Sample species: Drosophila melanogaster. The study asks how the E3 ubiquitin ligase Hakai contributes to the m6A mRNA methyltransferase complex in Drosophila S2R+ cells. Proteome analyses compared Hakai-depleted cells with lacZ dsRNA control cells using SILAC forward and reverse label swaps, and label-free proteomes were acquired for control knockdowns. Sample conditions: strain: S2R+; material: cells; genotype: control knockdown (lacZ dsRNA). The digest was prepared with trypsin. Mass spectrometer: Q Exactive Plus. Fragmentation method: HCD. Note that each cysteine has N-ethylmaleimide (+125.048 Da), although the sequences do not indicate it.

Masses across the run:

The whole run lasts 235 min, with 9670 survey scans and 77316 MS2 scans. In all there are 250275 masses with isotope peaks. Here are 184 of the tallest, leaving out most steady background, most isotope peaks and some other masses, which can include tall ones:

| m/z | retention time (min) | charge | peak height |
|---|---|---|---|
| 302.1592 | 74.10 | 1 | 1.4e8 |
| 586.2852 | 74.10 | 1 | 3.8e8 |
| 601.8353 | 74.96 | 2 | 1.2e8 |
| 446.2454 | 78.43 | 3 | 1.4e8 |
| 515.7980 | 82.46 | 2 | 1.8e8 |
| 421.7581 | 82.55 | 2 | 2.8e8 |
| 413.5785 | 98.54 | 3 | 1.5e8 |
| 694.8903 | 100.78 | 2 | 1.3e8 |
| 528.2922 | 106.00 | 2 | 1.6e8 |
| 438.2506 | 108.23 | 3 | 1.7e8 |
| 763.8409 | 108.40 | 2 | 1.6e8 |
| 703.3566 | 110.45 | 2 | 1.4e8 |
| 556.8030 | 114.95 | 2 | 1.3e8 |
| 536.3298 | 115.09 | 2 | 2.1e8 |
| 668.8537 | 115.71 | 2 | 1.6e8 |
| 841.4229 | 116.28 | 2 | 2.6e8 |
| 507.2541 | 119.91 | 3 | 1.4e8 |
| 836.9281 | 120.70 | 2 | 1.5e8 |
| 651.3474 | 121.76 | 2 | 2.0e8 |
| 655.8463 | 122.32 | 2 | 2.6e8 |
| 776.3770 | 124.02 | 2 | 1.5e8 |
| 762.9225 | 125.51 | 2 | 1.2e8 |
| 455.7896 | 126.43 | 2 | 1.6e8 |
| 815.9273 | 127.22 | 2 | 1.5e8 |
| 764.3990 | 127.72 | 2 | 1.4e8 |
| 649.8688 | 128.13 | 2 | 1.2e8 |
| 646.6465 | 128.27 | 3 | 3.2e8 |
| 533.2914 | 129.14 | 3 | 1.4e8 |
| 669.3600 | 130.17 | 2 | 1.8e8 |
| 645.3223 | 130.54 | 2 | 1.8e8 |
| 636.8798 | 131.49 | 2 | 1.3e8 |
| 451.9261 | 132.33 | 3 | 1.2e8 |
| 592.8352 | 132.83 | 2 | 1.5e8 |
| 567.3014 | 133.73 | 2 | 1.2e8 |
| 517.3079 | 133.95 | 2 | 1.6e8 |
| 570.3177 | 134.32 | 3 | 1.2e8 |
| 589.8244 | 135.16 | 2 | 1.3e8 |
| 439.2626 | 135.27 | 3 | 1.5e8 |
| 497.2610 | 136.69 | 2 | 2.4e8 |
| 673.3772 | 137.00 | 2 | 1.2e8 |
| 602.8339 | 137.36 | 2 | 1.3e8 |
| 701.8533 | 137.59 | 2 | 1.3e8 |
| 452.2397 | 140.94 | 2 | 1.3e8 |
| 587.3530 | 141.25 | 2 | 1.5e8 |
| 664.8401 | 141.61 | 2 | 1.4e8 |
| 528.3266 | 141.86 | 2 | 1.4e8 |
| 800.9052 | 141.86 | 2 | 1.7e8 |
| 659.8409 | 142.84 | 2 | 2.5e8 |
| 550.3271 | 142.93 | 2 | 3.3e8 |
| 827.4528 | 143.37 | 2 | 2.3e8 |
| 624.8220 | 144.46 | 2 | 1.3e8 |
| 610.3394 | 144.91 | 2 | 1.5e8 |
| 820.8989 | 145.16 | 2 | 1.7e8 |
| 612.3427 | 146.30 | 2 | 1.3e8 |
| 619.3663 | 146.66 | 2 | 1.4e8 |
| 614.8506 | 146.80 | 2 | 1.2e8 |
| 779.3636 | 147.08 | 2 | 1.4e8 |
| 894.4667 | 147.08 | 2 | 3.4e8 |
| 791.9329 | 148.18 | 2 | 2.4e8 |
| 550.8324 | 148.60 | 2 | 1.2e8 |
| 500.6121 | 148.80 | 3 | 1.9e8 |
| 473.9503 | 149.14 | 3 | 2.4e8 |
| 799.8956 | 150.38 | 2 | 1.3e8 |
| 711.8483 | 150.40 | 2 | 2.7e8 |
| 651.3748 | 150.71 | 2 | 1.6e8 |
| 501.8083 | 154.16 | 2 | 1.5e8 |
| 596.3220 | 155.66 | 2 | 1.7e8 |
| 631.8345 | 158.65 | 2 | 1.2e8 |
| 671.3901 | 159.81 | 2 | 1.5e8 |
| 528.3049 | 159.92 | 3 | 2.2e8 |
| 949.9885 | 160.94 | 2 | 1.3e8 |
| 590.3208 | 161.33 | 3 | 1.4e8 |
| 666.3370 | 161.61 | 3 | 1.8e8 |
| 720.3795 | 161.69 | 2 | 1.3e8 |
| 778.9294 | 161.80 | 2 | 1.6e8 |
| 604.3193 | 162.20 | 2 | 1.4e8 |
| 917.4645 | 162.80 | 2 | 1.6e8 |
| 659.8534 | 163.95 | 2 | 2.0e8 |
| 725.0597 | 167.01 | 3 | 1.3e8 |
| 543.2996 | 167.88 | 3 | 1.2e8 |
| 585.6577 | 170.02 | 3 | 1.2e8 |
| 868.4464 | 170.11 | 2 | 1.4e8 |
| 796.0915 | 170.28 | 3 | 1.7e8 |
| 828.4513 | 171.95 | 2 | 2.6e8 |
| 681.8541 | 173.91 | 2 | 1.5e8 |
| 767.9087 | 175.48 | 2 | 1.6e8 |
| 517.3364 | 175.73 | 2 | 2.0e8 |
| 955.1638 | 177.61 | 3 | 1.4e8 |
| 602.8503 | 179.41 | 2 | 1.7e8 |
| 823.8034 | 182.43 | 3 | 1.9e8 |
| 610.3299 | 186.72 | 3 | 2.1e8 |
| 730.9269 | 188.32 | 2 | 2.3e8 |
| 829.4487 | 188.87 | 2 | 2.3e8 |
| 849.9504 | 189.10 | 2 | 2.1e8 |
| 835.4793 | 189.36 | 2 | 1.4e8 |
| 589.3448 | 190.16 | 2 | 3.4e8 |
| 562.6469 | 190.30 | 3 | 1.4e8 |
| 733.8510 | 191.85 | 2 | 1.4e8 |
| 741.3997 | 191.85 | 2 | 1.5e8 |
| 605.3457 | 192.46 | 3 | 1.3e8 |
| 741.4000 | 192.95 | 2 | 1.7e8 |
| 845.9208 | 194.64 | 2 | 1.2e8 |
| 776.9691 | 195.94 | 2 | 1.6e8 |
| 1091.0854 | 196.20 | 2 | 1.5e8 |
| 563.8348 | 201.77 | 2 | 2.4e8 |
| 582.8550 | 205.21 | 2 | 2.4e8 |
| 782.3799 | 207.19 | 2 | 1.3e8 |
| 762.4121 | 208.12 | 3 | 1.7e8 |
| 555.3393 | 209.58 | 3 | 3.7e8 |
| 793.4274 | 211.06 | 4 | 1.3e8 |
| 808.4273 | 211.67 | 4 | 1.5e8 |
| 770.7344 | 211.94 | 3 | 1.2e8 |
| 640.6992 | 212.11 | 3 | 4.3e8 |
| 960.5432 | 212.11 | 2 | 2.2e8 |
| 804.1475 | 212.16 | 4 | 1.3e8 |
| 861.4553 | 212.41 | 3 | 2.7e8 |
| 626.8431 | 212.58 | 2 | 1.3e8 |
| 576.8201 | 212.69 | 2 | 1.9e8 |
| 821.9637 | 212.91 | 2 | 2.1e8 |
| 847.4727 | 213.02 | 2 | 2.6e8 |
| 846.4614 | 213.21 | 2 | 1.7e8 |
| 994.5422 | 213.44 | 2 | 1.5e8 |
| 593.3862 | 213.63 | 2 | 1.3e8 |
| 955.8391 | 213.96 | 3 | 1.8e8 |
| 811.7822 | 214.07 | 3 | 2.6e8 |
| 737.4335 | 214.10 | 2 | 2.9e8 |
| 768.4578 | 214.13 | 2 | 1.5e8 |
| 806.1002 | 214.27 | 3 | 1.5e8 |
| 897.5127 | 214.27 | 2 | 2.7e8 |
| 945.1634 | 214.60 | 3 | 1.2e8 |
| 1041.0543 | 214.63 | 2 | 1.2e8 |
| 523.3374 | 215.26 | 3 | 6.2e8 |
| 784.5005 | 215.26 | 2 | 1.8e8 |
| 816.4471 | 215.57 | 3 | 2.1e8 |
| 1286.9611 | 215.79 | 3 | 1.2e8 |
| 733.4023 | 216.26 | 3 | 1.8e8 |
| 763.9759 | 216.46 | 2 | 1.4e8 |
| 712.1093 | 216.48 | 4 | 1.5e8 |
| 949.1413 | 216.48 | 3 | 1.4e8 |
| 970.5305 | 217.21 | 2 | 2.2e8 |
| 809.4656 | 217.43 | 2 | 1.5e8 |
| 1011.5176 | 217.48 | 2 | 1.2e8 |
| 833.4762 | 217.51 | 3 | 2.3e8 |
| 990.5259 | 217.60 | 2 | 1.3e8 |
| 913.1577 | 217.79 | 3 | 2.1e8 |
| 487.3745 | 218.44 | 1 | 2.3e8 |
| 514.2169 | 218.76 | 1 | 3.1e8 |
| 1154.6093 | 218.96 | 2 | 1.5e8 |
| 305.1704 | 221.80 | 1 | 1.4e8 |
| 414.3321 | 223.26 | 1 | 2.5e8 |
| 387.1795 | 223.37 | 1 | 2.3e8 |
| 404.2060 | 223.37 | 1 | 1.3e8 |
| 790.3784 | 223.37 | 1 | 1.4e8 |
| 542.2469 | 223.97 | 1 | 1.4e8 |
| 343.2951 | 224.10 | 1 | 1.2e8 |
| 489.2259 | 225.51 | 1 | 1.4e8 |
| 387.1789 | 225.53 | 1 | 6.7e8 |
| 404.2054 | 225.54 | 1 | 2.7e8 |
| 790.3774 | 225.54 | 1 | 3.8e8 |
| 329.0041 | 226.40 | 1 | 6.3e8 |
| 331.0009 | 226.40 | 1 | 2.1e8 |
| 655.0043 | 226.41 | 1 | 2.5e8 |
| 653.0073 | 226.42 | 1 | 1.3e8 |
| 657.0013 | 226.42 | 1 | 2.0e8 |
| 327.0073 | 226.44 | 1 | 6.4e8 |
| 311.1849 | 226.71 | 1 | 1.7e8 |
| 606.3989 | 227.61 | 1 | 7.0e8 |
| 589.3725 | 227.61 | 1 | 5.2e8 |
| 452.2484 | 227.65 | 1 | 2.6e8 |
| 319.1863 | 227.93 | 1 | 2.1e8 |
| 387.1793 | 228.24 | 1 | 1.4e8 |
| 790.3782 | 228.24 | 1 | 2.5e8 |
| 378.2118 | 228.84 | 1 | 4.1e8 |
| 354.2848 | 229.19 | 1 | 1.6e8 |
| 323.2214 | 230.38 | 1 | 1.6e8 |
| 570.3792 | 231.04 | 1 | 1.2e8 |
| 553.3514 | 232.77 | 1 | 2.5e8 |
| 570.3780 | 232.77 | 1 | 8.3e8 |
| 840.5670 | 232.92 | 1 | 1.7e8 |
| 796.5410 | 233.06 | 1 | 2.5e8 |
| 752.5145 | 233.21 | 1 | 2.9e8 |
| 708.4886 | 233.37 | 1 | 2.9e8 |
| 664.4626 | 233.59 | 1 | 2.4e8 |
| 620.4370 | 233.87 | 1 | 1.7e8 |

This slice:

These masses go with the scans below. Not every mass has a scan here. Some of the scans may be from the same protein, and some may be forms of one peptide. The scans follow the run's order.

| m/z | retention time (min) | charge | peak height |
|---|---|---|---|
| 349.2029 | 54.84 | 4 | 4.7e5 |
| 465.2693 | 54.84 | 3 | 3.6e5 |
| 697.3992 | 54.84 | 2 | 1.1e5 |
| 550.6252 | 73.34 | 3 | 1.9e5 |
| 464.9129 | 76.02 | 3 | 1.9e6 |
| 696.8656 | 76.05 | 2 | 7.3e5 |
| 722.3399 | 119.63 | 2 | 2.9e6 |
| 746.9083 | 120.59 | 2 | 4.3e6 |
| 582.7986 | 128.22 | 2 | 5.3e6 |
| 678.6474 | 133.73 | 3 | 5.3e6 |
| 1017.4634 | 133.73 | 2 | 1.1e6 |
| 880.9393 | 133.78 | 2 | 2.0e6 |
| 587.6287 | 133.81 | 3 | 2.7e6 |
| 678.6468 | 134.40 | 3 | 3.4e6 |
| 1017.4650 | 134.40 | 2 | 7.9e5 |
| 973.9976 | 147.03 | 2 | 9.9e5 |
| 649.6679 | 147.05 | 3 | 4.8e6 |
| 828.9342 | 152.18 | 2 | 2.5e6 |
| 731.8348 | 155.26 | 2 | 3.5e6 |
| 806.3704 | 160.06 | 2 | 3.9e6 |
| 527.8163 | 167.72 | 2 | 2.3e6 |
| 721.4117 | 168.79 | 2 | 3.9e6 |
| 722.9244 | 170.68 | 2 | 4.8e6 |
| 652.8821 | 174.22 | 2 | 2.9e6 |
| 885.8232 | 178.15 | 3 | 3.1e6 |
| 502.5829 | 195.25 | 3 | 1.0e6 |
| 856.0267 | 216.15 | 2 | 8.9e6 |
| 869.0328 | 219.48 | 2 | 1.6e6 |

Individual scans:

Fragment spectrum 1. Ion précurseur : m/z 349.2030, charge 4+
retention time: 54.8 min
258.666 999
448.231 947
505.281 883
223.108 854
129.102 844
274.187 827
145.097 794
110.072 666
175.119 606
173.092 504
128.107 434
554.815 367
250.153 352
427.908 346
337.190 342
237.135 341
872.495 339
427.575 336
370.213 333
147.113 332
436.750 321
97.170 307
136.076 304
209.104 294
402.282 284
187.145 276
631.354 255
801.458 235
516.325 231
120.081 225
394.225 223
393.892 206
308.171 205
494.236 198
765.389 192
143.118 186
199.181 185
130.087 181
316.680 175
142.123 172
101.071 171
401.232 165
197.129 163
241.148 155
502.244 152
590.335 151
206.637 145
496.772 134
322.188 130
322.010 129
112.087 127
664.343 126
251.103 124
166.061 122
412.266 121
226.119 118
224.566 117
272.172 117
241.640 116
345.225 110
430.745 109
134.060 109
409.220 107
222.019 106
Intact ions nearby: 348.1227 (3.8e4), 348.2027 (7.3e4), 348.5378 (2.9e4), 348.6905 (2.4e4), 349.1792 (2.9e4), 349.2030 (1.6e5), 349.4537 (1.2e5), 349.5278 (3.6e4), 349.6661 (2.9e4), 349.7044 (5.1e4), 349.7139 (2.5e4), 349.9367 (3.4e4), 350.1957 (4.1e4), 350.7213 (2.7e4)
Putative IDs:
1) ITAVHAGIDNKVR	0.99
Protein: Integrase catalytic domain-containing protein (ORF, V9GZW9)
Explained peaks: y4²⁺ 258.666, y9²⁺ 505.281, y2 274.187, int. TA-CO 145.097, imm H 110.072, y1 175.119, int. TA 173.092, y10²⁺ 554.815, y4-NH3²⁺ 250.153, y12³⁺ isotope 427.908, y9³⁺ 337.190, int. VH 237.135, y8 872.495, y12³⁺ 427.575, y10³⁺ 370.213, y8²⁺ 436.750, int. HA 209.104, y3 402.282, a2 187.145, y5 631.354, y7 801.458, y4 516.325, y11³⁺ isotope 394.225, y11³⁺ 393.892, int. AVH 308.171, b7-H2O²⁺ 316.680, y7²⁺ 401.232, b2-H2O 197.129, y11²⁺ 590.335, y9-NH3²⁺ 496.772, imm R-NH3 112.087, int. TAVH 409.220

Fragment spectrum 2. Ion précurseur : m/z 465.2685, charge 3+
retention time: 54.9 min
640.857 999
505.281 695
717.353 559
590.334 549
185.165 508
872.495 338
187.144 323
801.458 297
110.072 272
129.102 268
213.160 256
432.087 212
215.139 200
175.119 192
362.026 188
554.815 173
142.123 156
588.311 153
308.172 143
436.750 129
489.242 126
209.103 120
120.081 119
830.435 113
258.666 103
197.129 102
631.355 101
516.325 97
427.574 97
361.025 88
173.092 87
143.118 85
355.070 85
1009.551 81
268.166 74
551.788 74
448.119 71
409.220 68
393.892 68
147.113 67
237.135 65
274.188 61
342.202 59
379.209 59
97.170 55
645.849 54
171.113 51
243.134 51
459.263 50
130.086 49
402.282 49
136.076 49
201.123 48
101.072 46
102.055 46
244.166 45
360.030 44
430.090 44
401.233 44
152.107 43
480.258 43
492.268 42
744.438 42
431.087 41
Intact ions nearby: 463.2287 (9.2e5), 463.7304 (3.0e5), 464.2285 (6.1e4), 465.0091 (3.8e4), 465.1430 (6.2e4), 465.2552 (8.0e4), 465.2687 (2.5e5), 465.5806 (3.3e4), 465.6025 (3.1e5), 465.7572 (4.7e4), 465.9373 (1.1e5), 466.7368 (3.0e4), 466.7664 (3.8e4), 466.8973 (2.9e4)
The same neutral mass as scan 1, in a different charge state and at about the same time. Shared peaks include scan 1's y7²⁺, y8, y8²⁺, y9²⁺, y10²⁺, y11²⁺, y11³⁺ and y12³⁺.
Putative IDs:
1) ITAVHAGIDNKVR	0.99
Protein: Integrase catalytic domain-containing protein (ORF, V9GZW9)
Explained peaks: y12²⁺ 640.857, y9²⁺ 505.281, y11²⁺ 590.334, y8 872.495, a2 187.144, y7 801.458, imm H 110.072, b2 215.139, y1 175.119, y10²⁺ 554.815, int. AVH 308.172, y8²⁺ 436.750, int. HA 209.103, y4²⁺ 258.666, b2-H2O 197.129, y5 631.355, y4 516.325, y12³⁺ 427.574, int. TA 173.092, int. AV-CO 143.118, y9 1009.551, b3-H2O 268.166, int. TAVH 409.220, y11³⁺ 393.892, int. VH 237.135, y2 274.188, int. AVHA 379.209, int. AV 171.113, p-H2O³⁺ 459.263, y3 402.282, y7²⁺ 401.233, y6 744.438
Probably mixed in: VLEVNAER [z=2] - b2 213.160, b3 342.202, y4 489.242, y5 588.311, y6 717.353, y7 830.435

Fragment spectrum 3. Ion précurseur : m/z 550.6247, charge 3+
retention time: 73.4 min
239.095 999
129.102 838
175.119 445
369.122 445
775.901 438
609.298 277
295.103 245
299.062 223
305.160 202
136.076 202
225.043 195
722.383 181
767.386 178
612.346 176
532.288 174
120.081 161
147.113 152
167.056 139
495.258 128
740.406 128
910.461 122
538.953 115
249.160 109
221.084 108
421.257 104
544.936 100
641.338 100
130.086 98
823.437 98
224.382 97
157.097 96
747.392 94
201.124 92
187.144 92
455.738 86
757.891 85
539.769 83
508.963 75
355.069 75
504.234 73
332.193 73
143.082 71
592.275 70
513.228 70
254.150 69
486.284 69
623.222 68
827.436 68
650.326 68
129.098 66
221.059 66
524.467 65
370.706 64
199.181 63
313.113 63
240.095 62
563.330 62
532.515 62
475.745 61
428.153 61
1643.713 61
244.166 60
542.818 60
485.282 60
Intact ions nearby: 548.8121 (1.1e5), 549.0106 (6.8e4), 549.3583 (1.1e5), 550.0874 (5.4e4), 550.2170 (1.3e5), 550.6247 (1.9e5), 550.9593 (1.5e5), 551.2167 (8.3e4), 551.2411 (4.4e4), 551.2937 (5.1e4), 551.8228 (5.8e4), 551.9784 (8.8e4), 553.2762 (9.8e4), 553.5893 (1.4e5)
Putative IDs:
1) VGGRIEQSTLNYNAK	0.99
Protein: Integrase catalytic domain-containing protein (ORF, V9GZW9)
Explained peaks: a2 129.102, y14²⁺ 775.901, y5 609.298, imm Y 136.076, y6 722.383, y14-NH3²⁺ 767.386, b6 612.346, y1 147.113, y4 495.258, b7 740.406, y8 910.461, y1-NH3 130.086, y7 823.437, b2 157.097, y13²⁺ 747.392, y2-NH3 201.124, y8²⁺ 455.738, y3 332.193, y5-NH3 592.275, b8 827.436, b7²⁺ 370.706

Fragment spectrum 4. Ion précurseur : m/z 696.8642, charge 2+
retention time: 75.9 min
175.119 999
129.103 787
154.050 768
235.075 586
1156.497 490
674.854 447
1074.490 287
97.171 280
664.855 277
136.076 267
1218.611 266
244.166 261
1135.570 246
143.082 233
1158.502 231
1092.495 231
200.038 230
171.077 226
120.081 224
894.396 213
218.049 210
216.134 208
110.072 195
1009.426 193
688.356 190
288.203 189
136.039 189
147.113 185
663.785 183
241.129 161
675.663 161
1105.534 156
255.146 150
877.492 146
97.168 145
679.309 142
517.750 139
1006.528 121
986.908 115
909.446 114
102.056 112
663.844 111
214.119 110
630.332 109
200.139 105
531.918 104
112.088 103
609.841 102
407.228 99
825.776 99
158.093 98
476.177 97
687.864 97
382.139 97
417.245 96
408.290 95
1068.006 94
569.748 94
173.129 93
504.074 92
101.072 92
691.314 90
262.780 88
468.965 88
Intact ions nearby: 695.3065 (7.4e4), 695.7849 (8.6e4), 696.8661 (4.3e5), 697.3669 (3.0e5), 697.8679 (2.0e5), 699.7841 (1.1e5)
Putative IDs:
1) TREEYQNIAIR	0.99
Protein: UDP-N-acetylglucosamine--peptide N-acetylglucosaminyltransferase 110 kDa subunit (sxc, Q7KJA9)
Explained peaks: y1 175.119, imm Y 136.076, b10 1218.611, y9 1135.570, p-NH3²⁺ 688.356, y2 288.203, b2-NH3 241.129, b9 1105.534, y7 877.492, b5 679.309, b8²⁺ 517.750, y8 1006.528, imm E 102.056, imm R-NH3 112.088, y1-NH3 158.093, p-H2O²⁺ 687.864, imm Q 101.072
Probably mixed in: SM[+15.9949]FDSQM[+15.9949]DELR [z=2] - b2 235.075, y3 417.245, y7 894.396, y8 1009.426, y9 1156.497

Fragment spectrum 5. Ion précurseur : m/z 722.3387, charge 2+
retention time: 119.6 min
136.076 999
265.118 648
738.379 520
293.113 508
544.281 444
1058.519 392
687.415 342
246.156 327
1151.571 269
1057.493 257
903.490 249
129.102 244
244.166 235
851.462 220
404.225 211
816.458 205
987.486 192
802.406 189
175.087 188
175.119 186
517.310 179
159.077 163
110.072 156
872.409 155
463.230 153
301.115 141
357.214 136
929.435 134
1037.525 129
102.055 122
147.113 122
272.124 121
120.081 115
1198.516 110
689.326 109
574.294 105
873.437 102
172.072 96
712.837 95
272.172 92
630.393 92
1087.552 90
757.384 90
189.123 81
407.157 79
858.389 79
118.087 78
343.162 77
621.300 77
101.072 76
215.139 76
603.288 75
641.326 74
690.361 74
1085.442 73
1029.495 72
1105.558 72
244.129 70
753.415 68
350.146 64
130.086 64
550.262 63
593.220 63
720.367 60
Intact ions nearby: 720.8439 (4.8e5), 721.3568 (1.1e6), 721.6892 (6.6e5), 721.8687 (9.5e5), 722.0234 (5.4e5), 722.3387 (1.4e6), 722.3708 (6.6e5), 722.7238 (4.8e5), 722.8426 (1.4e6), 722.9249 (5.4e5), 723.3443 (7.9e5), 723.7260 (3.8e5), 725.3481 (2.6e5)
Putative IDs:
1) YENGELPDHISAV	0.99
Protein: UDP-N-acetylglucosamine--peptide N-acetylglucosaminyltransferase 110 kDa subunit (sxc, Q7KJA9)
Explained peaks: imm Y 136.076, a2 265.118, y7 738.379, b2 293.113, y11 1151.571, y8 851.462, imm H 110.072, int. LPDH 463.230, int. ENG 301.115, y10 1037.525, imm E 102.055, y2 189.123, b3 407.157, y1 118.087, int. PDHISA 621.300, y6 641.326, int. PDH 350.146, int. PDHIS 550.262, b5 593.220, y7-H2O 720.367
Probably mixed in: LDGVANALDNVDAR [z=2] - y1 175.119, y2 246.156, y5 574.294, y6 689.326, y7 802.406, y8 873.437, y9 987.486, y10 1058.519

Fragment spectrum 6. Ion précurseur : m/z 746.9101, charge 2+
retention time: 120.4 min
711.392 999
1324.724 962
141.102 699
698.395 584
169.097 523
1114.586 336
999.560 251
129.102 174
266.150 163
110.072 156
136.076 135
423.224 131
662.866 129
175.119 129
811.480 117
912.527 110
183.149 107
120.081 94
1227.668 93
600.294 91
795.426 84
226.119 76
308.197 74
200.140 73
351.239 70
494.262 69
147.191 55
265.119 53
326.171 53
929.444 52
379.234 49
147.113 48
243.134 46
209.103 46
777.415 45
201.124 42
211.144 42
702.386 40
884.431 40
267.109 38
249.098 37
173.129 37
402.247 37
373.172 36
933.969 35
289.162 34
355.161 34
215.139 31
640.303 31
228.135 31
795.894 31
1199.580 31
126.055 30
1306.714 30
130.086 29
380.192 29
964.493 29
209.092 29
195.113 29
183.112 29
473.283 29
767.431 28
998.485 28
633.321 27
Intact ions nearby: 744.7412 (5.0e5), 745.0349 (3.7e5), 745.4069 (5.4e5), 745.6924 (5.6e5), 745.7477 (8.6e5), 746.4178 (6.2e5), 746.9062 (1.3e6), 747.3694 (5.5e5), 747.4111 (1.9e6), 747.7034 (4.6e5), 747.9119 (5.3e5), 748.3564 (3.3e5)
Putative IDs:
1) APPIDSTLPQAINR	0.99
Protein: Integrase catalytic domain-containing protein (ORF, V9GZW9)
Explained peaks: y13²⁺ 711.392, y12 1324.724, a2 141.102, y6 698.395, b2 169.097, y10 1114.586, y9 999.560, b3 266.150, int. PPID 423.224, y12²⁺ 662.866, y1 175.119, y7 811.480, y8 912.527, int. PI-CO 183.149, y11 1227.668, b8 795.426, int. PQ 226.119, int. PPI 308.197, int. IN-CO 200.140, a4 351.239, b5 494.262, int. PID 326.171, b4 379.234, b8-H2O 777.415, int. PI 211.144, y13-H2O²⁺ 702.386, y3 402.247, y2 289.162, int. TL 215.139, int. IN 228.135, y12-H2O 1306.714, int. PP 195.113, y4 473.283, a8 767.431

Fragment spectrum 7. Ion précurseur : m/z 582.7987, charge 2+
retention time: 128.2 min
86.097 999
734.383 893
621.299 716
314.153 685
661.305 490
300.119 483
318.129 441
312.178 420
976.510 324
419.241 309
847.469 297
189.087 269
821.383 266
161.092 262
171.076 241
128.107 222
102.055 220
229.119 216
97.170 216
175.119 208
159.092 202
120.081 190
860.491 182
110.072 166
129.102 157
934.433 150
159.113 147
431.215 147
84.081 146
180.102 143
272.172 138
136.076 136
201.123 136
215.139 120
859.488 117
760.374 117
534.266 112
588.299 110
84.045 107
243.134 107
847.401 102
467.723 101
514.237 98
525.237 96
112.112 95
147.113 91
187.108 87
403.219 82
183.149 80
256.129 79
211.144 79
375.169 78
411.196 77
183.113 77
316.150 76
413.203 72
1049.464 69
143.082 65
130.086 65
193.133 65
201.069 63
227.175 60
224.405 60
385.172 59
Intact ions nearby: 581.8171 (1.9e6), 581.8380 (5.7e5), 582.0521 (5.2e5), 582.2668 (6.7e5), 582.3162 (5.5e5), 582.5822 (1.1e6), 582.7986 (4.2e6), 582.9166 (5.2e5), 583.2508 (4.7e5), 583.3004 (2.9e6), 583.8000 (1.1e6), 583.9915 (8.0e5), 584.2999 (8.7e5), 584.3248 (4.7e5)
Putative IDs:
1) TSEILSDFPR	0.99
Protein: Integrase catalytic domain-containing protein (ORF, V9GZW9)
Explained peaks: imm L/I 86.097, y6 734.383, y5 621.299, b3-H2O 300.119, b3 318.129, y8 976.510, y3 419.241, y7 847.469, b2 189.087, a2 161.092, b2-H2O 171.076, imm E 102.055, y1 175.119, imm F 120.081, b4 431.215, y2 272.172, int. LS 201.123, int. EI-CO 215.139, y4 534.266, imm E-H2O 84.045, int. EI 243.134, a4 403.219, int. LS-H2O 183.113, int. LSD 316.150, b4-H2O 413.203, int. IL 227.175

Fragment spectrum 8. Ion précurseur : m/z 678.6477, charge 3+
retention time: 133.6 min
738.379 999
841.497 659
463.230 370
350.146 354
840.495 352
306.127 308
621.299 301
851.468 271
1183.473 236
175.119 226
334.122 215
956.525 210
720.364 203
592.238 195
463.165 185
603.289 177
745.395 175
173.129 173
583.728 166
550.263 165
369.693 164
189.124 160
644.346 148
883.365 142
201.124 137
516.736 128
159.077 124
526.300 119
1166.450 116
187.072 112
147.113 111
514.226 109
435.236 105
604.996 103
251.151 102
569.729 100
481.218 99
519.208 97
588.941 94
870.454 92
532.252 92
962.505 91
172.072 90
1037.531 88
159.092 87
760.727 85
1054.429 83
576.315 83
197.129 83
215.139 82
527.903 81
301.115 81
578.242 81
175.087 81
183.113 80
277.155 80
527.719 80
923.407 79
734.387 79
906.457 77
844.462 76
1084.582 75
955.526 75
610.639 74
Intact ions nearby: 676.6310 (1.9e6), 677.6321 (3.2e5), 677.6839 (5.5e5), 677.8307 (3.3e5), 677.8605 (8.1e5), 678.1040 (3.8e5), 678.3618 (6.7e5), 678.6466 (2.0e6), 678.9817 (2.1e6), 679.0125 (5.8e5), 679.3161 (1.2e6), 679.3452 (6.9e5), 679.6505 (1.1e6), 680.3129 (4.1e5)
Compared with scan 5, this peptide measures about 590.26 Da heavier. The peaks in common include scan 5's y2, y7, y8 and y10. Moved by the same mass: that scan's b2 to 883.365 (b6 here), b5 to 1183.473 (b9 here).
Putative IDs:
1) M[+15.9949]WEKYENGELPDHISAV	0.99
Protein: UDP-N-acetylglucosamine--peptide N-acetylglucosaminyltransferase 110 kDa subunit (sxc, Q7KJA9)
Explained peaks: y7 738.379, int. LPDH 463.230, int. PDH 350.146, a2 306.127, int. PDHISA 621.299, y8 851.468, b9 1183.473, b2 334.122, y7-H2O 720.364, b9²⁺ 592.238, b3 463.165, b9-NH3²⁺ 583.728, int. PDHIS 550.263, y7²⁺ 369.693, y2 189.124, b6 883.365, y5 526.300, b9-NH3 1166.450, b8-NH3²⁺ 519.208, y10 1037.531, imm W 159.092, b8 1054.429, int. ENG 301.115, b8²⁺ 527.719, b15²⁺ 923.407

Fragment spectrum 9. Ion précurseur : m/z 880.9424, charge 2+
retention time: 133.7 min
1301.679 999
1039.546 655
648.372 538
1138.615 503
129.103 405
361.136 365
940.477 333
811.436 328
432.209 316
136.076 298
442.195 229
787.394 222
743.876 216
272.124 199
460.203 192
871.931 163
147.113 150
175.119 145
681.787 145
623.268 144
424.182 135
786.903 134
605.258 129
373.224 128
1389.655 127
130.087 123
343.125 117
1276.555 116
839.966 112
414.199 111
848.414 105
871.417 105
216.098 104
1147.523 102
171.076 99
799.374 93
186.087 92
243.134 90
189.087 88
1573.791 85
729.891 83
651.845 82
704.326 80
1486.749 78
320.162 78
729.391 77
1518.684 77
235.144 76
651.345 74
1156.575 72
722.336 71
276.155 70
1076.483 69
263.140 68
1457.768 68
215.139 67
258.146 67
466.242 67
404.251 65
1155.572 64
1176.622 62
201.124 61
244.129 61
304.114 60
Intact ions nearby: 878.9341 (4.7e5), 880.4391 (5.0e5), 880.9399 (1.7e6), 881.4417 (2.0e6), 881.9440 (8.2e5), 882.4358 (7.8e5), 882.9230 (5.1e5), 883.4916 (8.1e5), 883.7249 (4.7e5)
Putative IDs:
1) STDGVYVVEYPFKEK	0.99
Protein: Integrase catalytic domain-containing protein (ORF, V9GZW9)
Explained peaks: y10 1301.679, y8 1039.546, y5 648.372, y9 1138.615, y1-H2O 129.103, b4 361.136, y7 940.477, y6 811.436, a5 432.209, imm Y 136.076, b5-H2O 442.195, int. DGV 272.124, b5 460.203, p-H2O²⁺ 871.931, y1 147.113, b6 623.268, y13²⁺ 786.903, b6-H2O 605.258, int. PFK 373.224, y1-NH3 130.087, b4-H2O 343.125, b2-H2O 171.076, b14-NH3²⁺ 799.374, b2 189.087, y12²⁺ isotope 729.891, y10²⁺ isotope 651.845, b7-H2O 704.326, int. GVY 320.162, y12²⁺ 729.391, int. VY-CO 235.144, y10²⁺ 651.345, b7 722.336, y2 276.155, int. VY 263.140, y12 1457.768, y2-H2O 258.146, y3 404.251, b3 304.114

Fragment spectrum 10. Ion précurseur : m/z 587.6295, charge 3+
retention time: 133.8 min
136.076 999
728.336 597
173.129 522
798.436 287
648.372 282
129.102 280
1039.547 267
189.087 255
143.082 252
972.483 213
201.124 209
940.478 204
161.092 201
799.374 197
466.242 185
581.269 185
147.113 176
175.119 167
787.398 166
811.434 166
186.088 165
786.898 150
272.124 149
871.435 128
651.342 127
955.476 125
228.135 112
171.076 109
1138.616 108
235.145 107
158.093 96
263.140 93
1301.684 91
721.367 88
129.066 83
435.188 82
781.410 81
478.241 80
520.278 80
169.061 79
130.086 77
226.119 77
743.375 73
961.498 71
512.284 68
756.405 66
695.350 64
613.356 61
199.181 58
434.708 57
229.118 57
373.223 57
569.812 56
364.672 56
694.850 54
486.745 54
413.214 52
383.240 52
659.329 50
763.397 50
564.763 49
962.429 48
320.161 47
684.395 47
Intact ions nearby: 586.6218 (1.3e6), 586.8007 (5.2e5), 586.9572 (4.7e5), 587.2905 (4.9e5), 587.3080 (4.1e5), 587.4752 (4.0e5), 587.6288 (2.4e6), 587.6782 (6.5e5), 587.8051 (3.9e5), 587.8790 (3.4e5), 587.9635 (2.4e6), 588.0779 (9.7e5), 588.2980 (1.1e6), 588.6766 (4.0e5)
Same neutral mass as scan 9, at another charge and at about the same time. Recurring here: that scan's y5, y6, y7, y8, y9, y10, y10²⁺ and y13²⁺.
Putative IDs:
1) STDGVYVVEYPFKEK	0.99
Protein: Integrase catalytic domain-containing protein (ORF, V9GZW9)
Explained peaks: imm Y 136.076, y5 648.372, y1-H2O 129.102, y8 1039.547, b2 189.087, y7 940.478, a2 161.092, b14-NH3²⁺ 799.374, y1 147.113, y13²⁺ isotope 787.398, y6 811.434, y13²⁺ 786.898, int. DGV 272.124, y10²⁺ 651.342, b2-H2O 171.076, y9 1138.616, y10 1301.684, int. DGVY 435.188, y8²⁺ 520.278, y1-NH3 130.086, int. PFK 373.223, y9²⁺ 569.812, int. GVY 320.161
Probably mixed in: SLTDMLEHVK [z=2] - b2 201.124, y3 383.240, y4 512.284, y6 756.405, y7 871.435, y8 972.483

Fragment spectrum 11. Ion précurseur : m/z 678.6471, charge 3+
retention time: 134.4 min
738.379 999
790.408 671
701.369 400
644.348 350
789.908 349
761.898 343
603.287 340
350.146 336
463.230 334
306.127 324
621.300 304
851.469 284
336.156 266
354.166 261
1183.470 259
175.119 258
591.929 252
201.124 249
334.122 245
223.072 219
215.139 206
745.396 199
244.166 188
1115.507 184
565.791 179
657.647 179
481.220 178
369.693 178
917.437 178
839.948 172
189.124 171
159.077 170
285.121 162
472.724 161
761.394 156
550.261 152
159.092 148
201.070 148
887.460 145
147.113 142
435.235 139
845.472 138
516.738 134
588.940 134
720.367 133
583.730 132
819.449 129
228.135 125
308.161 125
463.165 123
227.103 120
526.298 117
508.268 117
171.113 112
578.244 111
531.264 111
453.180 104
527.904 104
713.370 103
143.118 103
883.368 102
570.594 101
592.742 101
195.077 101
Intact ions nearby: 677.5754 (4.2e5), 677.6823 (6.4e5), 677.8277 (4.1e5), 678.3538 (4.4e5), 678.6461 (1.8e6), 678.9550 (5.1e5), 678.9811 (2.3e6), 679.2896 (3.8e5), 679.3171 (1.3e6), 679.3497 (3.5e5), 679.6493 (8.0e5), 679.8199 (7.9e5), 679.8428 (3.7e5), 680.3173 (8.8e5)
Same precursor as scan 8. The peaks in common include that scan's b3, b6, b9, y2, y5, y7, y7²⁺ and y8.
Putative IDs:
1) M[+15.9949]WEKYENGELPDHISAV	0.90
Protein: UDP-N-acetylglucosamine--peptide N-acetylglucosaminyltransferase 110 kDa subunit (sxc, Q7KJA9)
Explained peaks: y7 738.379, int. PDH 350.146, int. LPDH 463.230, a2 306.127, int. PDHISA 621.300, y8 851.469, b9 1183.470, b2 334.122, y7²⁺ 369.693, y2 189.124, int. PDHIS 550.261, imm W 159.092, y7-H2O 720.367, b9-NH3²⁺ 583.730, b3 463.165, y5 526.298, y2-H2O 171.113, b6 883.368

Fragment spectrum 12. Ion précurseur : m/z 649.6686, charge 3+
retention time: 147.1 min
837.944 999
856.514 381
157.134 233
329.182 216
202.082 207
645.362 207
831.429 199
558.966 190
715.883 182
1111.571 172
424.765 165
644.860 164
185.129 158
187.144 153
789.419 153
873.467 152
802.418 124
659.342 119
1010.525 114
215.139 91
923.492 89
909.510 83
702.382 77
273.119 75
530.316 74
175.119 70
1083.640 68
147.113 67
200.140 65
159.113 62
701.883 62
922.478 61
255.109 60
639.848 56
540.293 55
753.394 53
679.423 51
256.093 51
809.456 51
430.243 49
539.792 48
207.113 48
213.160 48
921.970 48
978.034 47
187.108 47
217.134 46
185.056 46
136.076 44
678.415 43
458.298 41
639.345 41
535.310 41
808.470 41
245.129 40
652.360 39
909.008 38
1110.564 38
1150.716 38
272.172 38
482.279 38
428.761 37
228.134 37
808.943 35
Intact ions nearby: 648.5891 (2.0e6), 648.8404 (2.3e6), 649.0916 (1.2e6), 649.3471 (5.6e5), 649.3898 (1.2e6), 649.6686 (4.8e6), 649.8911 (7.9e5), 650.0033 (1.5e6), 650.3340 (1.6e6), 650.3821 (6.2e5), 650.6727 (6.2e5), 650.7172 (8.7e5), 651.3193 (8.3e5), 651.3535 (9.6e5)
Putative IDs:
1) NSAPFLTSEELLDAQRR	0.90
Protein: Integrase catalytic domain-containing protein (ORF, V9GZW9)
Explained peaks: y14²⁺ 837.944, b2 202.082, y14³⁺ 558.966, y12²⁺ 715.883, y13²⁺ 789.419, y15²⁺ 873.467, y11²⁺ 659.342, b3 273.119, y4 530.316, y1 175.119, b3-H2O 255.109, b3-NH3 256.093, b2-NH3 185.056

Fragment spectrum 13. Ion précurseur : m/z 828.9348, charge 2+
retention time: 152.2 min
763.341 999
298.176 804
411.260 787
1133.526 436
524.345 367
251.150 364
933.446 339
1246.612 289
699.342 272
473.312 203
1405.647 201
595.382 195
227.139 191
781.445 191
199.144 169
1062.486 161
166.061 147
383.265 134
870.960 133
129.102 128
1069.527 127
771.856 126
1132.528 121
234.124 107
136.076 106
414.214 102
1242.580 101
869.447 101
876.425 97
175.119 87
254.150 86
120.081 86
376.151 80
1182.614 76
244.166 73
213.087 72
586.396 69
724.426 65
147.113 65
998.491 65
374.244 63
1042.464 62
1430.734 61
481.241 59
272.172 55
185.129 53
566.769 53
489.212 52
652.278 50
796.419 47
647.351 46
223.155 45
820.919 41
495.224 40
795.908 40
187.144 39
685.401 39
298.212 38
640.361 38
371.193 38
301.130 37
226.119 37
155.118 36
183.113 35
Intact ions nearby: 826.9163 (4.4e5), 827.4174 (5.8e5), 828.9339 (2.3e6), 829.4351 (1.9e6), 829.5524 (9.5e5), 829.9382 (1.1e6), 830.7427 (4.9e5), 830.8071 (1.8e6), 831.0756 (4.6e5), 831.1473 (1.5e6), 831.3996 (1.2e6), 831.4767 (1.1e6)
Putative IDs:
1) KGTSNQIM[+15.9949]GELPIPR	0.30
Protein: Integrase catalytic domain-containing protein (ORF, V9GZW9), if the peptide is right
Explained peaks: b9 933.446, y7 781.445, b10 1062.486, b9-CH4SO 869.447, b8 876.425, y1 175.119, y6 724.426, b10-CH4SO 998.491, y2 272.172

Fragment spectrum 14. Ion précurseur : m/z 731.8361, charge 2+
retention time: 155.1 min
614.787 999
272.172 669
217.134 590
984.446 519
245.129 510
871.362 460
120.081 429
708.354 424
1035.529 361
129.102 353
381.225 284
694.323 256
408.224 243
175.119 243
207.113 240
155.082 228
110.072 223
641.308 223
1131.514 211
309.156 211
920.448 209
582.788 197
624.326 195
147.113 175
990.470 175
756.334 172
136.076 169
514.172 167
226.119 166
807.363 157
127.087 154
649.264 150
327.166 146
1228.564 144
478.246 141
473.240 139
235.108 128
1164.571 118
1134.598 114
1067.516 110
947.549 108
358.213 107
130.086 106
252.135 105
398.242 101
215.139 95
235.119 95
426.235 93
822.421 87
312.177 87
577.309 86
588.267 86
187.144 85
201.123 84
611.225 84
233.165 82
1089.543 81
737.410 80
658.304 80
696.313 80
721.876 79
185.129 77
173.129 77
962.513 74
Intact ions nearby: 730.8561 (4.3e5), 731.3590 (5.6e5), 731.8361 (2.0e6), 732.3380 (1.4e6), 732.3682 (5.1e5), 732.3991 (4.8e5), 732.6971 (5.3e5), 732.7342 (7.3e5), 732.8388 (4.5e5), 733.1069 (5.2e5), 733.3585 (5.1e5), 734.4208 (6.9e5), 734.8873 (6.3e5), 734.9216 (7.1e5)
Putative IDs:
1) FSPFLDDYGVM[+15.9949]R	0.99
Protein: Integrase catalytic domain-containing protein (ORF, V9GZW9)
Explained peaks: y10²⁺ 614.787, y8 984.446, y7 871.362, imm F 120.081, y1 175.119, a2 207.113, y5 641.308, y9 1131.514, y8-CH4SO 920.448, y10-CH4SO²⁺ 582.788, y6 756.334, imm Y 136.076, y7-CH4SO 807.363, y10 1228.564, y4 478.246, int. PFLD 473.240, b2 235.108, y10-CH4SO 1164.571, y9-CH4SO 1067.516, int. PFL 358.213, y5-CH4SO 577.309, int. PFLDD 588.267, y11²⁺ 658.304
Probably mixed in: CGNNPLIGWPHK [z=2] - y1 147.113, y3 381.225, b4 514.172, b5 611.225, y5 624.326, y6 737.410, y8 947.549

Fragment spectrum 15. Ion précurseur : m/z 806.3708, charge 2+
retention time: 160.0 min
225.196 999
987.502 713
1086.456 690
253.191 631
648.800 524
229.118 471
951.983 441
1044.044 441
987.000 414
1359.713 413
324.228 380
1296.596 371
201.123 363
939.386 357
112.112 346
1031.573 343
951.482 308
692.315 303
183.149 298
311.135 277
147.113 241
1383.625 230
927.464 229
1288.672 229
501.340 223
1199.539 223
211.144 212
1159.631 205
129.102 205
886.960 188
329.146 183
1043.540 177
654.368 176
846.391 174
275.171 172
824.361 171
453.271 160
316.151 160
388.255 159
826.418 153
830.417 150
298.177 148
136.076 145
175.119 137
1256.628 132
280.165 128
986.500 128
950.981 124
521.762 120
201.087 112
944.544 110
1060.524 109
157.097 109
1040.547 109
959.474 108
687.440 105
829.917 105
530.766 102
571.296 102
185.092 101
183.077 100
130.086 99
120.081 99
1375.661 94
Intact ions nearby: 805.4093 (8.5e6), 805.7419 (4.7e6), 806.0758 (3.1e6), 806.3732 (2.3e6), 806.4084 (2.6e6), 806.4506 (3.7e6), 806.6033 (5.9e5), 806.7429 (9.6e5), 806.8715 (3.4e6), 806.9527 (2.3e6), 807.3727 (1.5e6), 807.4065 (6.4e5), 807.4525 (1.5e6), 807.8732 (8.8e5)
Putative IDs:
1) VESPLFDCSQYAK	0.99
Protein: UDP-N-acetylglucosamine--peptide N-acetylglucosaminyltransferase 110 kDa subunit (sxc, Q7KJA9)
Explained peaks: y8 1086.456, y10²⁺ 648.800, b2 229.118, y10 1296.596, a2 201.123, y7 939.386, y11²⁺ 692.315, y1 147.113, y11 1383.625, y9 1199.539, y1-H2O 129.102, y6 824.361, b3 316.151, int. SPL 298.177, imm Y 136.076, int. SPL-H2O 280.165, y1-NH3 130.086, imm F 120.081
Probably mixed in: RLACYNLTVSELTGDHQLTR [z=3] - y1 175.119, y5 654.368, y7 826.418, b6 846.391, y8 927.464, b7 959.474, y9 1040.547, b8 1060.524, y11 1256.628, b11 1375.661

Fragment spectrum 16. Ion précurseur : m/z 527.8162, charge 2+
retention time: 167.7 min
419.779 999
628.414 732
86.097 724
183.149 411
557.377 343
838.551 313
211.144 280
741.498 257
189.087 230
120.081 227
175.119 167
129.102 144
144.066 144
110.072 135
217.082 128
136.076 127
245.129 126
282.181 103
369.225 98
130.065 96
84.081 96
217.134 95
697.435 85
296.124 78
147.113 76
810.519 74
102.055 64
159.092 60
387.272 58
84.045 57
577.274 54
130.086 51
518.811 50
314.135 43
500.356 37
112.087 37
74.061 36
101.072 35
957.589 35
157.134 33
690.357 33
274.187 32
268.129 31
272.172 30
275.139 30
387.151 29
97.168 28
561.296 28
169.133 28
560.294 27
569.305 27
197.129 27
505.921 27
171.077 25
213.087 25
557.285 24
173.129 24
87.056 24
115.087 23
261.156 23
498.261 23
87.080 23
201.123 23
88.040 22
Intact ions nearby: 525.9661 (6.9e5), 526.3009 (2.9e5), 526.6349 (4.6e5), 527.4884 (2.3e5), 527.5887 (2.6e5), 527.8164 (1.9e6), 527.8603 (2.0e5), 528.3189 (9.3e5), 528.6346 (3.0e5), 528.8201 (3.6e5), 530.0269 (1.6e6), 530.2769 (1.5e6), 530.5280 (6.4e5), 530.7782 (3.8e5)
Putative IDs:
1) DTPLAGLLVR	0.99
Protein: Integrase catalytic domain-containing protein (ORF, V9GZW9)
Explained peaks: y8²⁺ 419.779, y6 628.414, imm L/I 86.097, int. PL-CO 183.149, y5 557.377, y8 838.551, int. PL 211.144, y7 741.498, a2 189.087, y1 175.119, b2 217.082, int. PLA 282.181, b3-H2O 296.124, y3 387.272, p-H2O²⁺ 518.811, b3 314.135, y4 500.356, imm R-NH3 112.087, imm T 74.061, y2 274.187, b5 498.261, a1 88.040

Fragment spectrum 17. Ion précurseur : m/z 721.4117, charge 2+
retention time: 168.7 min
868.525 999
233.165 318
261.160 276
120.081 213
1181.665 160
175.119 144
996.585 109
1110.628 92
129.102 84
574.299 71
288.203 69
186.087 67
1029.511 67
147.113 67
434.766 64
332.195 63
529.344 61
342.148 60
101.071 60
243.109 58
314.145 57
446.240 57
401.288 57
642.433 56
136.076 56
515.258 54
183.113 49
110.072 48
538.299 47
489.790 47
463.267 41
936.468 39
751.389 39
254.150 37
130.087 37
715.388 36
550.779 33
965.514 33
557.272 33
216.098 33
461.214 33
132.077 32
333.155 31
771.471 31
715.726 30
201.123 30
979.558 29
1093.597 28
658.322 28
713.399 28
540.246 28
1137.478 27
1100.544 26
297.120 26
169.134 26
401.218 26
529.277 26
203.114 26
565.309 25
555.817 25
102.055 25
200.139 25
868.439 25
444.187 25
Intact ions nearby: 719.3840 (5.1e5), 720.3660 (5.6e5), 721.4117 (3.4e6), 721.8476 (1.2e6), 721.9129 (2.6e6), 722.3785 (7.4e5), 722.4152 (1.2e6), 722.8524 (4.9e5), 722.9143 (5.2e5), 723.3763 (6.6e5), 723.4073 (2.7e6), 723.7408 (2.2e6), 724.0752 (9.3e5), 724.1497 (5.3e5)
Putative IDs:
1) LFANQPELQILR	0.99
Protein: Protein toll (Tl, P08953)
Explained peaks: y7 868.525, a2 233.165, b2 261.160, imm F 120.081, y10 1181.665, y1 175.119, y8 996.585, y9 1110.628, b5 574.299, y2 288.203, int. AN 186.087, y7²⁺ 434.766, b3 332.195, y4 529.344, imm Q 101.071, int. NQ 243.109, int. ANQ 314.145, b4 446.240, y3 401.288, y5 642.433, y8-H2O²⁺ 489.790, b5-NH3 557.272, int. FANQ 461.214, int. FAN 333.155, y6 771.471, y8-NH3 979.558, y9-NH3 1093.597, y9²⁺ 555.817, imm E 102.055

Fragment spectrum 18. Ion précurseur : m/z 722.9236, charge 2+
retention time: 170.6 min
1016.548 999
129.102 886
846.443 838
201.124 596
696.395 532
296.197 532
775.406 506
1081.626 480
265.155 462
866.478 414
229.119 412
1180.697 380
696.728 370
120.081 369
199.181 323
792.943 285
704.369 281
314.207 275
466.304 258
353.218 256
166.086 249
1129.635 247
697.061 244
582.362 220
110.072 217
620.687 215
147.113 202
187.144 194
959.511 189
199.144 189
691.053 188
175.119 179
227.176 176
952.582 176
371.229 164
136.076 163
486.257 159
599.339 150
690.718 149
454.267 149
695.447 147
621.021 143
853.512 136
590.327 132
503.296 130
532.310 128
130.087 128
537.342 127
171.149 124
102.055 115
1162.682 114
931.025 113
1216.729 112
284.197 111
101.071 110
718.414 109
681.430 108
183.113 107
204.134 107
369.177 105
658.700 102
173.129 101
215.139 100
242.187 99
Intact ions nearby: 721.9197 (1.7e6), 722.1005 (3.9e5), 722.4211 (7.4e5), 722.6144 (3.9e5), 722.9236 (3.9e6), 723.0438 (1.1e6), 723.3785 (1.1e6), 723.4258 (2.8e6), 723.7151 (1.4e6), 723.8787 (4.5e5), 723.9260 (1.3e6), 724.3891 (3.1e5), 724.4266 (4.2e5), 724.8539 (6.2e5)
Putative IDs:
1) ISILGLAANSAGVTR at M+2	0.99
Protein: Integrase catalytic domain-containing protein (ORF, V9GZW9)
Explained peaks: y11 1016.548, y9 846.443, b2 201.124, b3-H2O 296.197, y8 775.406, y7 704.369, b3 314.207, b5-H2O 466.304, y12 1129.635, y1 175.119, int. SILG 371.229, b9 853.512, y6 590.327, y5 503.296, int. ILG 284.197, b2-H2O 183.113, a2 173.129

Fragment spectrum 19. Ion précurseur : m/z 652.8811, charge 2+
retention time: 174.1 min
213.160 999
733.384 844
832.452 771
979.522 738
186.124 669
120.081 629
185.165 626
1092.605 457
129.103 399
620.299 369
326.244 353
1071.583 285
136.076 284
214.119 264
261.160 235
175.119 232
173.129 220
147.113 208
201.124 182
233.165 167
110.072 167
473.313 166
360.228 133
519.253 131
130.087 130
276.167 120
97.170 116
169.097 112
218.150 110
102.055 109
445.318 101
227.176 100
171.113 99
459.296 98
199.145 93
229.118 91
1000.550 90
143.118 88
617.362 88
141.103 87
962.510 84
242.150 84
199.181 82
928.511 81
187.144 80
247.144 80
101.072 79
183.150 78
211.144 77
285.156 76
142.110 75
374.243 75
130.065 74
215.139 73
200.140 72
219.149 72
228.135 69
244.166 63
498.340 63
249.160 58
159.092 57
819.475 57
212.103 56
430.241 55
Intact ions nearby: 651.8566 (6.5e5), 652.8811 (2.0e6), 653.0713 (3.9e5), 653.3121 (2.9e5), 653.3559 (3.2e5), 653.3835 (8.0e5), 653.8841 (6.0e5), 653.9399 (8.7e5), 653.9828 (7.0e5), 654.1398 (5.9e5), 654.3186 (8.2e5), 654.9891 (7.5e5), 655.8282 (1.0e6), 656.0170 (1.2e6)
Putative IDs:
1) VLLFVITNETR	0.99
Protein: RAW (raw, Q9NJ08)
Explained peaks: b2 213.160, y6 733.384, y7 832.452, y8 979.522, imm F 120.081, a2 185.165, y9 1092.605, y5 620.299, b3 326.244, int. LF 261.160, y1 175.119, int. LF-CO 233.165, b4 473.313, int. LFV 360.228, y4 519.253, y2 276.167, imm E 102.055, a4 445.318, int. LL 227.176, int. LL-CO 199.181, int. IT-CO 187.144, int. FV 247.144, int. LLF 374.243, int. IT 215.139, int. FV-CO 219.149

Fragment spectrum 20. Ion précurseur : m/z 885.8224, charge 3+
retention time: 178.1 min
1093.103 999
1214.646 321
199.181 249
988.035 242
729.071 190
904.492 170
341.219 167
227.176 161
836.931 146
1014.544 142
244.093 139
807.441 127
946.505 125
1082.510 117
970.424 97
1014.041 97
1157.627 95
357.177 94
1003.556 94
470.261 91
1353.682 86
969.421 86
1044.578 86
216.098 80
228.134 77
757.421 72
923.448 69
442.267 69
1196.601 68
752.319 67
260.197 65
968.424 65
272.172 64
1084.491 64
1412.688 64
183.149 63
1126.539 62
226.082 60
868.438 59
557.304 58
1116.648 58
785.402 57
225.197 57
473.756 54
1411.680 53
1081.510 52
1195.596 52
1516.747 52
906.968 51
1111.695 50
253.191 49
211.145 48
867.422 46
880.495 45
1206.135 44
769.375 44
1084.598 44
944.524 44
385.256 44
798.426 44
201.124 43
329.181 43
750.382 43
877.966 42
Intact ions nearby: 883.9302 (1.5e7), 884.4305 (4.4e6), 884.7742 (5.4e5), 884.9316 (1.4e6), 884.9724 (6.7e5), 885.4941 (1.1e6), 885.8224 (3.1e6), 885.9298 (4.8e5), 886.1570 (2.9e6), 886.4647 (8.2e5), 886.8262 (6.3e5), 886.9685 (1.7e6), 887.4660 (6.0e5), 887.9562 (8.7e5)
Putative IDs:
1) ILNEPISQQEYLDLNRNQLILK at M+1	0.90
Protein: RAW (raw, Q9NJ08)
Explained peaks: y18²⁺ 1093.103, y20²⁺ 1214.646, a2 199.181, y16²⁺ 988.035, b3 341.219, b2 227.176, int. NE 244.093, y19²⁺ 1157.627, int. LNE 357.177, b4 470.261, y17²⁺ 1044.578, int. SQ 216.098, int. LN 228.134, a4 442.267, y2 260.197, int. PI-CO 183.149, int. NE-H2O 226.082, y9 1111.695, int. PI 211.145, y14²⁺ 880.495, y20-NH3²⁺ 1206.135, y18-NH3²⁺ 1084.598, y15²⁺ 944.524, int. IS 201.124, int. ISQ 329.181

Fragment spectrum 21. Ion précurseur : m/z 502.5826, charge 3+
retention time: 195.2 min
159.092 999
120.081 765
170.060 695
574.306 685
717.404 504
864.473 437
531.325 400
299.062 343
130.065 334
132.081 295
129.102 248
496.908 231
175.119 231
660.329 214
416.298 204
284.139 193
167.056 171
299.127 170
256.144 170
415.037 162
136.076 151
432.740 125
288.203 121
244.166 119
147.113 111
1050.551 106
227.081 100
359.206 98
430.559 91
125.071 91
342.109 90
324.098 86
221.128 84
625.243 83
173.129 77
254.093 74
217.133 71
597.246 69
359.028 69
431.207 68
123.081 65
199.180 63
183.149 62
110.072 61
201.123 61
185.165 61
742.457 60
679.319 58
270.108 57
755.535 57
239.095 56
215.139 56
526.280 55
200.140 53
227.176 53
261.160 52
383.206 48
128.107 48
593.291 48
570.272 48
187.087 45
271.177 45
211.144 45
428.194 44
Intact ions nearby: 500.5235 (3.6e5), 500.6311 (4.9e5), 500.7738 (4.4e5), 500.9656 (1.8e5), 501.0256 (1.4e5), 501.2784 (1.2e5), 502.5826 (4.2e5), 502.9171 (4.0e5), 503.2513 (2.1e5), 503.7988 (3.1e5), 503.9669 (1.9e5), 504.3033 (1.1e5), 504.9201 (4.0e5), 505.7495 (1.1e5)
Putative IDs:
1) WGDPWFWDKLR	0.99
Protein: Protein toll (Tl, P08953)
Explained peaks: imm W 159.092, imm F 120.081, y8²⁺ 574.306, y5 717.404, y6 864.473, y4 531.325, p-NH3³⁺ 496.908, y1 175.119, y10²⁺ 660.329, y3 416.298, int. PW 284.139, int. PW-CO 256.144, y6²⁺ 432.740, y2 288.203, y7 1050.551, y5²⁺ 359.206, int. PWF 431.207, int. GDP 270.108, y3-NH3²⁺ 200.140, y8³⁺ 383.206, y2-NH3 271.177

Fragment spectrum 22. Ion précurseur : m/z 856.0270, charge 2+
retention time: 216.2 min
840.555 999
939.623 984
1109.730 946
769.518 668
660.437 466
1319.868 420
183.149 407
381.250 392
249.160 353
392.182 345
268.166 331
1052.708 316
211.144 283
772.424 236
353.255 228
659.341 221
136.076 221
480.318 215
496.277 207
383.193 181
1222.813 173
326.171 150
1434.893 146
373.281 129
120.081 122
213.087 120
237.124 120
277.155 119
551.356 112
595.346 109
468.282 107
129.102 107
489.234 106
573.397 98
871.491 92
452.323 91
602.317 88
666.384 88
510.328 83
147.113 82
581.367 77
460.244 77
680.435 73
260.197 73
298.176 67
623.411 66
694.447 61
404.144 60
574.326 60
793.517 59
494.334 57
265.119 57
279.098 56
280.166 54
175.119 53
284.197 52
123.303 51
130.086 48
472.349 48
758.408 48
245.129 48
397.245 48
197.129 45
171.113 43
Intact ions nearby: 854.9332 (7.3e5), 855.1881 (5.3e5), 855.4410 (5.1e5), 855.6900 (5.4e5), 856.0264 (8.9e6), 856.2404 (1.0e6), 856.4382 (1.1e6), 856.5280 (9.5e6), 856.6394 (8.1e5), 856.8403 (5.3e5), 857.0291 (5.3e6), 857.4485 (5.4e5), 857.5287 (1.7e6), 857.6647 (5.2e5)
Putative IDs:
1) IYDPLGLVAPVTVLLK	0.99
Protein: Integrase catalytic domain-containing protein (ORF, V9GZW9)
Explained peaks: y8 840.555, y9 939.623, y11 1109.730, y7 769.518, y13²⁺ 660.437, y13 1319.868, int. PL-CO 183.149, int. PLGL 381.250, a2 249.160, b3 392.182, int. PLG 268.166, y10 1052.708, int. PL 211.144, b7 772.424, b6 659.341, imm Y 136.076, int. PLGLV 480.318, int. DPLG 383.193, y12 1222.813, int. DPL 326.171, y14 1434.893, y3 373.281, int. DP 213.087, b2 277.155, int. PLGLVA 551.356, y1-H2O 129.102, b4 489.234, y5 573.397, b8 871.491, b5 602.317, int. PVTVL 510.328, y1 147.113, y2 260.197, int. PVT 298.176, int. PVTVLL 623.411, a5 574.326, int. YD 279.098, int. PVT-H2O 280.166, int. LGL 284.197, y1-NH3 130.086, y4 472.349, int. PVTV 397.245, int. PV 197.129, int. LG 171.113

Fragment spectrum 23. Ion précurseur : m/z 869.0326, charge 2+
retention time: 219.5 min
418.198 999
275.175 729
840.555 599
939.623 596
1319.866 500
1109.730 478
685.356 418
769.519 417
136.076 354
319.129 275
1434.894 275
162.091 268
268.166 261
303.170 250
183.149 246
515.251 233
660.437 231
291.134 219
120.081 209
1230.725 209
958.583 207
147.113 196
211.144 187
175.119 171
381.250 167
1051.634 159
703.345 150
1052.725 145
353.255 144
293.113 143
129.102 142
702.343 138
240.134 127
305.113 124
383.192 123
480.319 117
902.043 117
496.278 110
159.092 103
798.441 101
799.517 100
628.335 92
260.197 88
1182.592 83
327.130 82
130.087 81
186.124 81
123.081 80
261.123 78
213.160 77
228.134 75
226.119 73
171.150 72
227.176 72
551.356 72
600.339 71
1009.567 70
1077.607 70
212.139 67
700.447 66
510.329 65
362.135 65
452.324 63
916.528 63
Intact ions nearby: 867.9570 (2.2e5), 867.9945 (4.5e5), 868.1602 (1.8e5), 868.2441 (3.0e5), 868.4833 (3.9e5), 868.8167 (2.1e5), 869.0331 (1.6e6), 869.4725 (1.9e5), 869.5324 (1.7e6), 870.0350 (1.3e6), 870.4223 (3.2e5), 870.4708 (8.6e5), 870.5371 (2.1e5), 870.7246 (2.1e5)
Against scan 22, this peptide measures about 26.01 Da heavier. Shared peaks include that scan's y2, y7, y8, y9, y11, y13, y13²⁺ and y14. Moved by the same mass: scan 22's b2 to 303.170, b3 to 418.198, b4 to 515.251, b5 to 628.335, b6 to 685.356.
Putative IDs:
1) [+26.0157]-IYDPLGLVAPVTVLLK	0.90
Protein: Integrase catalytic domain-containing protein (ORF, V9GZW9)
Explained peaks: b3 418.198, a2 275.175, y8 840.555, y9 939.623, y13 1319.866, y11 1109.730, b6 685.356, y7 769.519, imm Y 136.076, y14 1434.894, int. PLG 268.166, b2 303.170, int. PL-CO 183.149, b4 515.251, y13²⁺ 660.437, y1 147.113, int. PL 211.144, int. PLGL 381.250, y1-H2O 129.102, int. DPLG 383.192, int. PLGLV 480.319, b7 798.441, b5 628.335, y2 260.197, y1-NH3 130.087, int. LV 213.160, int. LL 227.176, int. PLGLVA 551.356, a5 600.339, int. PVTVL 510.329

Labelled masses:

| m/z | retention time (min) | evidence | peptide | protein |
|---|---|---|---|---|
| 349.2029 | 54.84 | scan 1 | ITAVHAGIDNKVR | ORF |
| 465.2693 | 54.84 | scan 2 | ITAVHAGIDNKVR | ORF |
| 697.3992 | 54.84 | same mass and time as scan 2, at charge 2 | ITAVHAGIDNKVR | ORF |
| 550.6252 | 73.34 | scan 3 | VGGRIEQSTLNYNAK | ORF |
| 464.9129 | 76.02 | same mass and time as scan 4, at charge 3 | TREEYQNIAIR | sxc |
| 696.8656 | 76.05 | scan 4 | TREEYQNIAIR | sxc |
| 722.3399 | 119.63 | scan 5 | YENGELPDHISAV | sxc |
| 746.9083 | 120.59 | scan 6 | APPIDSTLPQAINR | ORF |
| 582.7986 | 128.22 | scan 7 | TSEILSDFPR | ORF |
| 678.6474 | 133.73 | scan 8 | M[+15.9949]WEKYENGELPDHISAV | sxc |
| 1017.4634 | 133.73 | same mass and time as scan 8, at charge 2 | M[+15.9949]WEKYENGELPDHISAV | sxc |
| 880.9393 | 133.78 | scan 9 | STDGVYVVEYPFKEK | ORF |
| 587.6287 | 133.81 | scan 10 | STDGVYVVEYPFKEK | ORF |
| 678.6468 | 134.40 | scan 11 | M[+15.9949]WEKYENGELPDHISAV | sxc |
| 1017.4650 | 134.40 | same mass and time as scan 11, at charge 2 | M[+15.9949]WEKYENGELPDHISAV | sxc |
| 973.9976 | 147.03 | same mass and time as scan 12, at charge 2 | NSAPFLTSEELLDAQRR | ORF |
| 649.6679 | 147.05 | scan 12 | NSAPFLTSEELLDAQRR | ORF |
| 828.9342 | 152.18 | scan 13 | KGTSNQIM[+15.9949]GELPIPR (only a guess) | ORF, if the peptide is right |
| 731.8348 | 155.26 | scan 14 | FSPFLDDYGVM[+15.9949]R | ORF |
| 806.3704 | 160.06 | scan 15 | VESPLFDCSQYAK | sxc |
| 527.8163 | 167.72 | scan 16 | DTPLAGLLVR | ORF |
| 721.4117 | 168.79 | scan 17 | LFANQPELQILR | Tl |
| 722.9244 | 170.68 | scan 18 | ISILGLAANSAGVTR at M+2 | ORF |
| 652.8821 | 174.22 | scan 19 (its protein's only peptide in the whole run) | VLLFVITNETR | raw (rests on one peptide) |
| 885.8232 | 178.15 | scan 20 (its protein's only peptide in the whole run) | ILNEPISQQEYLDLNRNQLILK at M+1 | raw (rests on one peptide) |
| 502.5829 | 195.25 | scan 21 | WGDPWFWDKLR | Tl |
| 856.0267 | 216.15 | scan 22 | IYDPLGLVAPVTVLLK | ORF |
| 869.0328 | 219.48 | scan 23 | [+26.0157]-IYDPLGLVAPVTVLLK | ORF |

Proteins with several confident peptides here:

- Scans 1, 2, 3, 6, 7, 9, 10, 12, 14, 16, 18, 22 and 23: 10 peptides of Integrase catalytic domain-containing protein (ORF, V9GZW9). These scans cover residues 365-379, 534-562, 856-871, 1025-1034, 1148-1164, 1196-1222, 1230-1239 and 1571-1583 of its 1607 residues. Scan 13 may belong here too.
- Scans 4, 5, 8, 11 and 15: 4 peptides of UDP-N-acetylglucosamine--peptide N-acetylglucosaminyltransferase 110 kDa subunit (sxc, Q7KJA9). These scans cover residues 992-1002, 1022-1034 and 1043-1059 of its 1059 residues.
- Scans 17 and 21: 2 peptides of Protein toll (Tl, P08953). These scans cover residues 314-325 and 980-990 of its 1097 residues.
- Scans 19 and 20: 2 peptides of RAW (raw, Q9NJ08). These scans cover residues 447-468 and 893-903 of its 989 residues.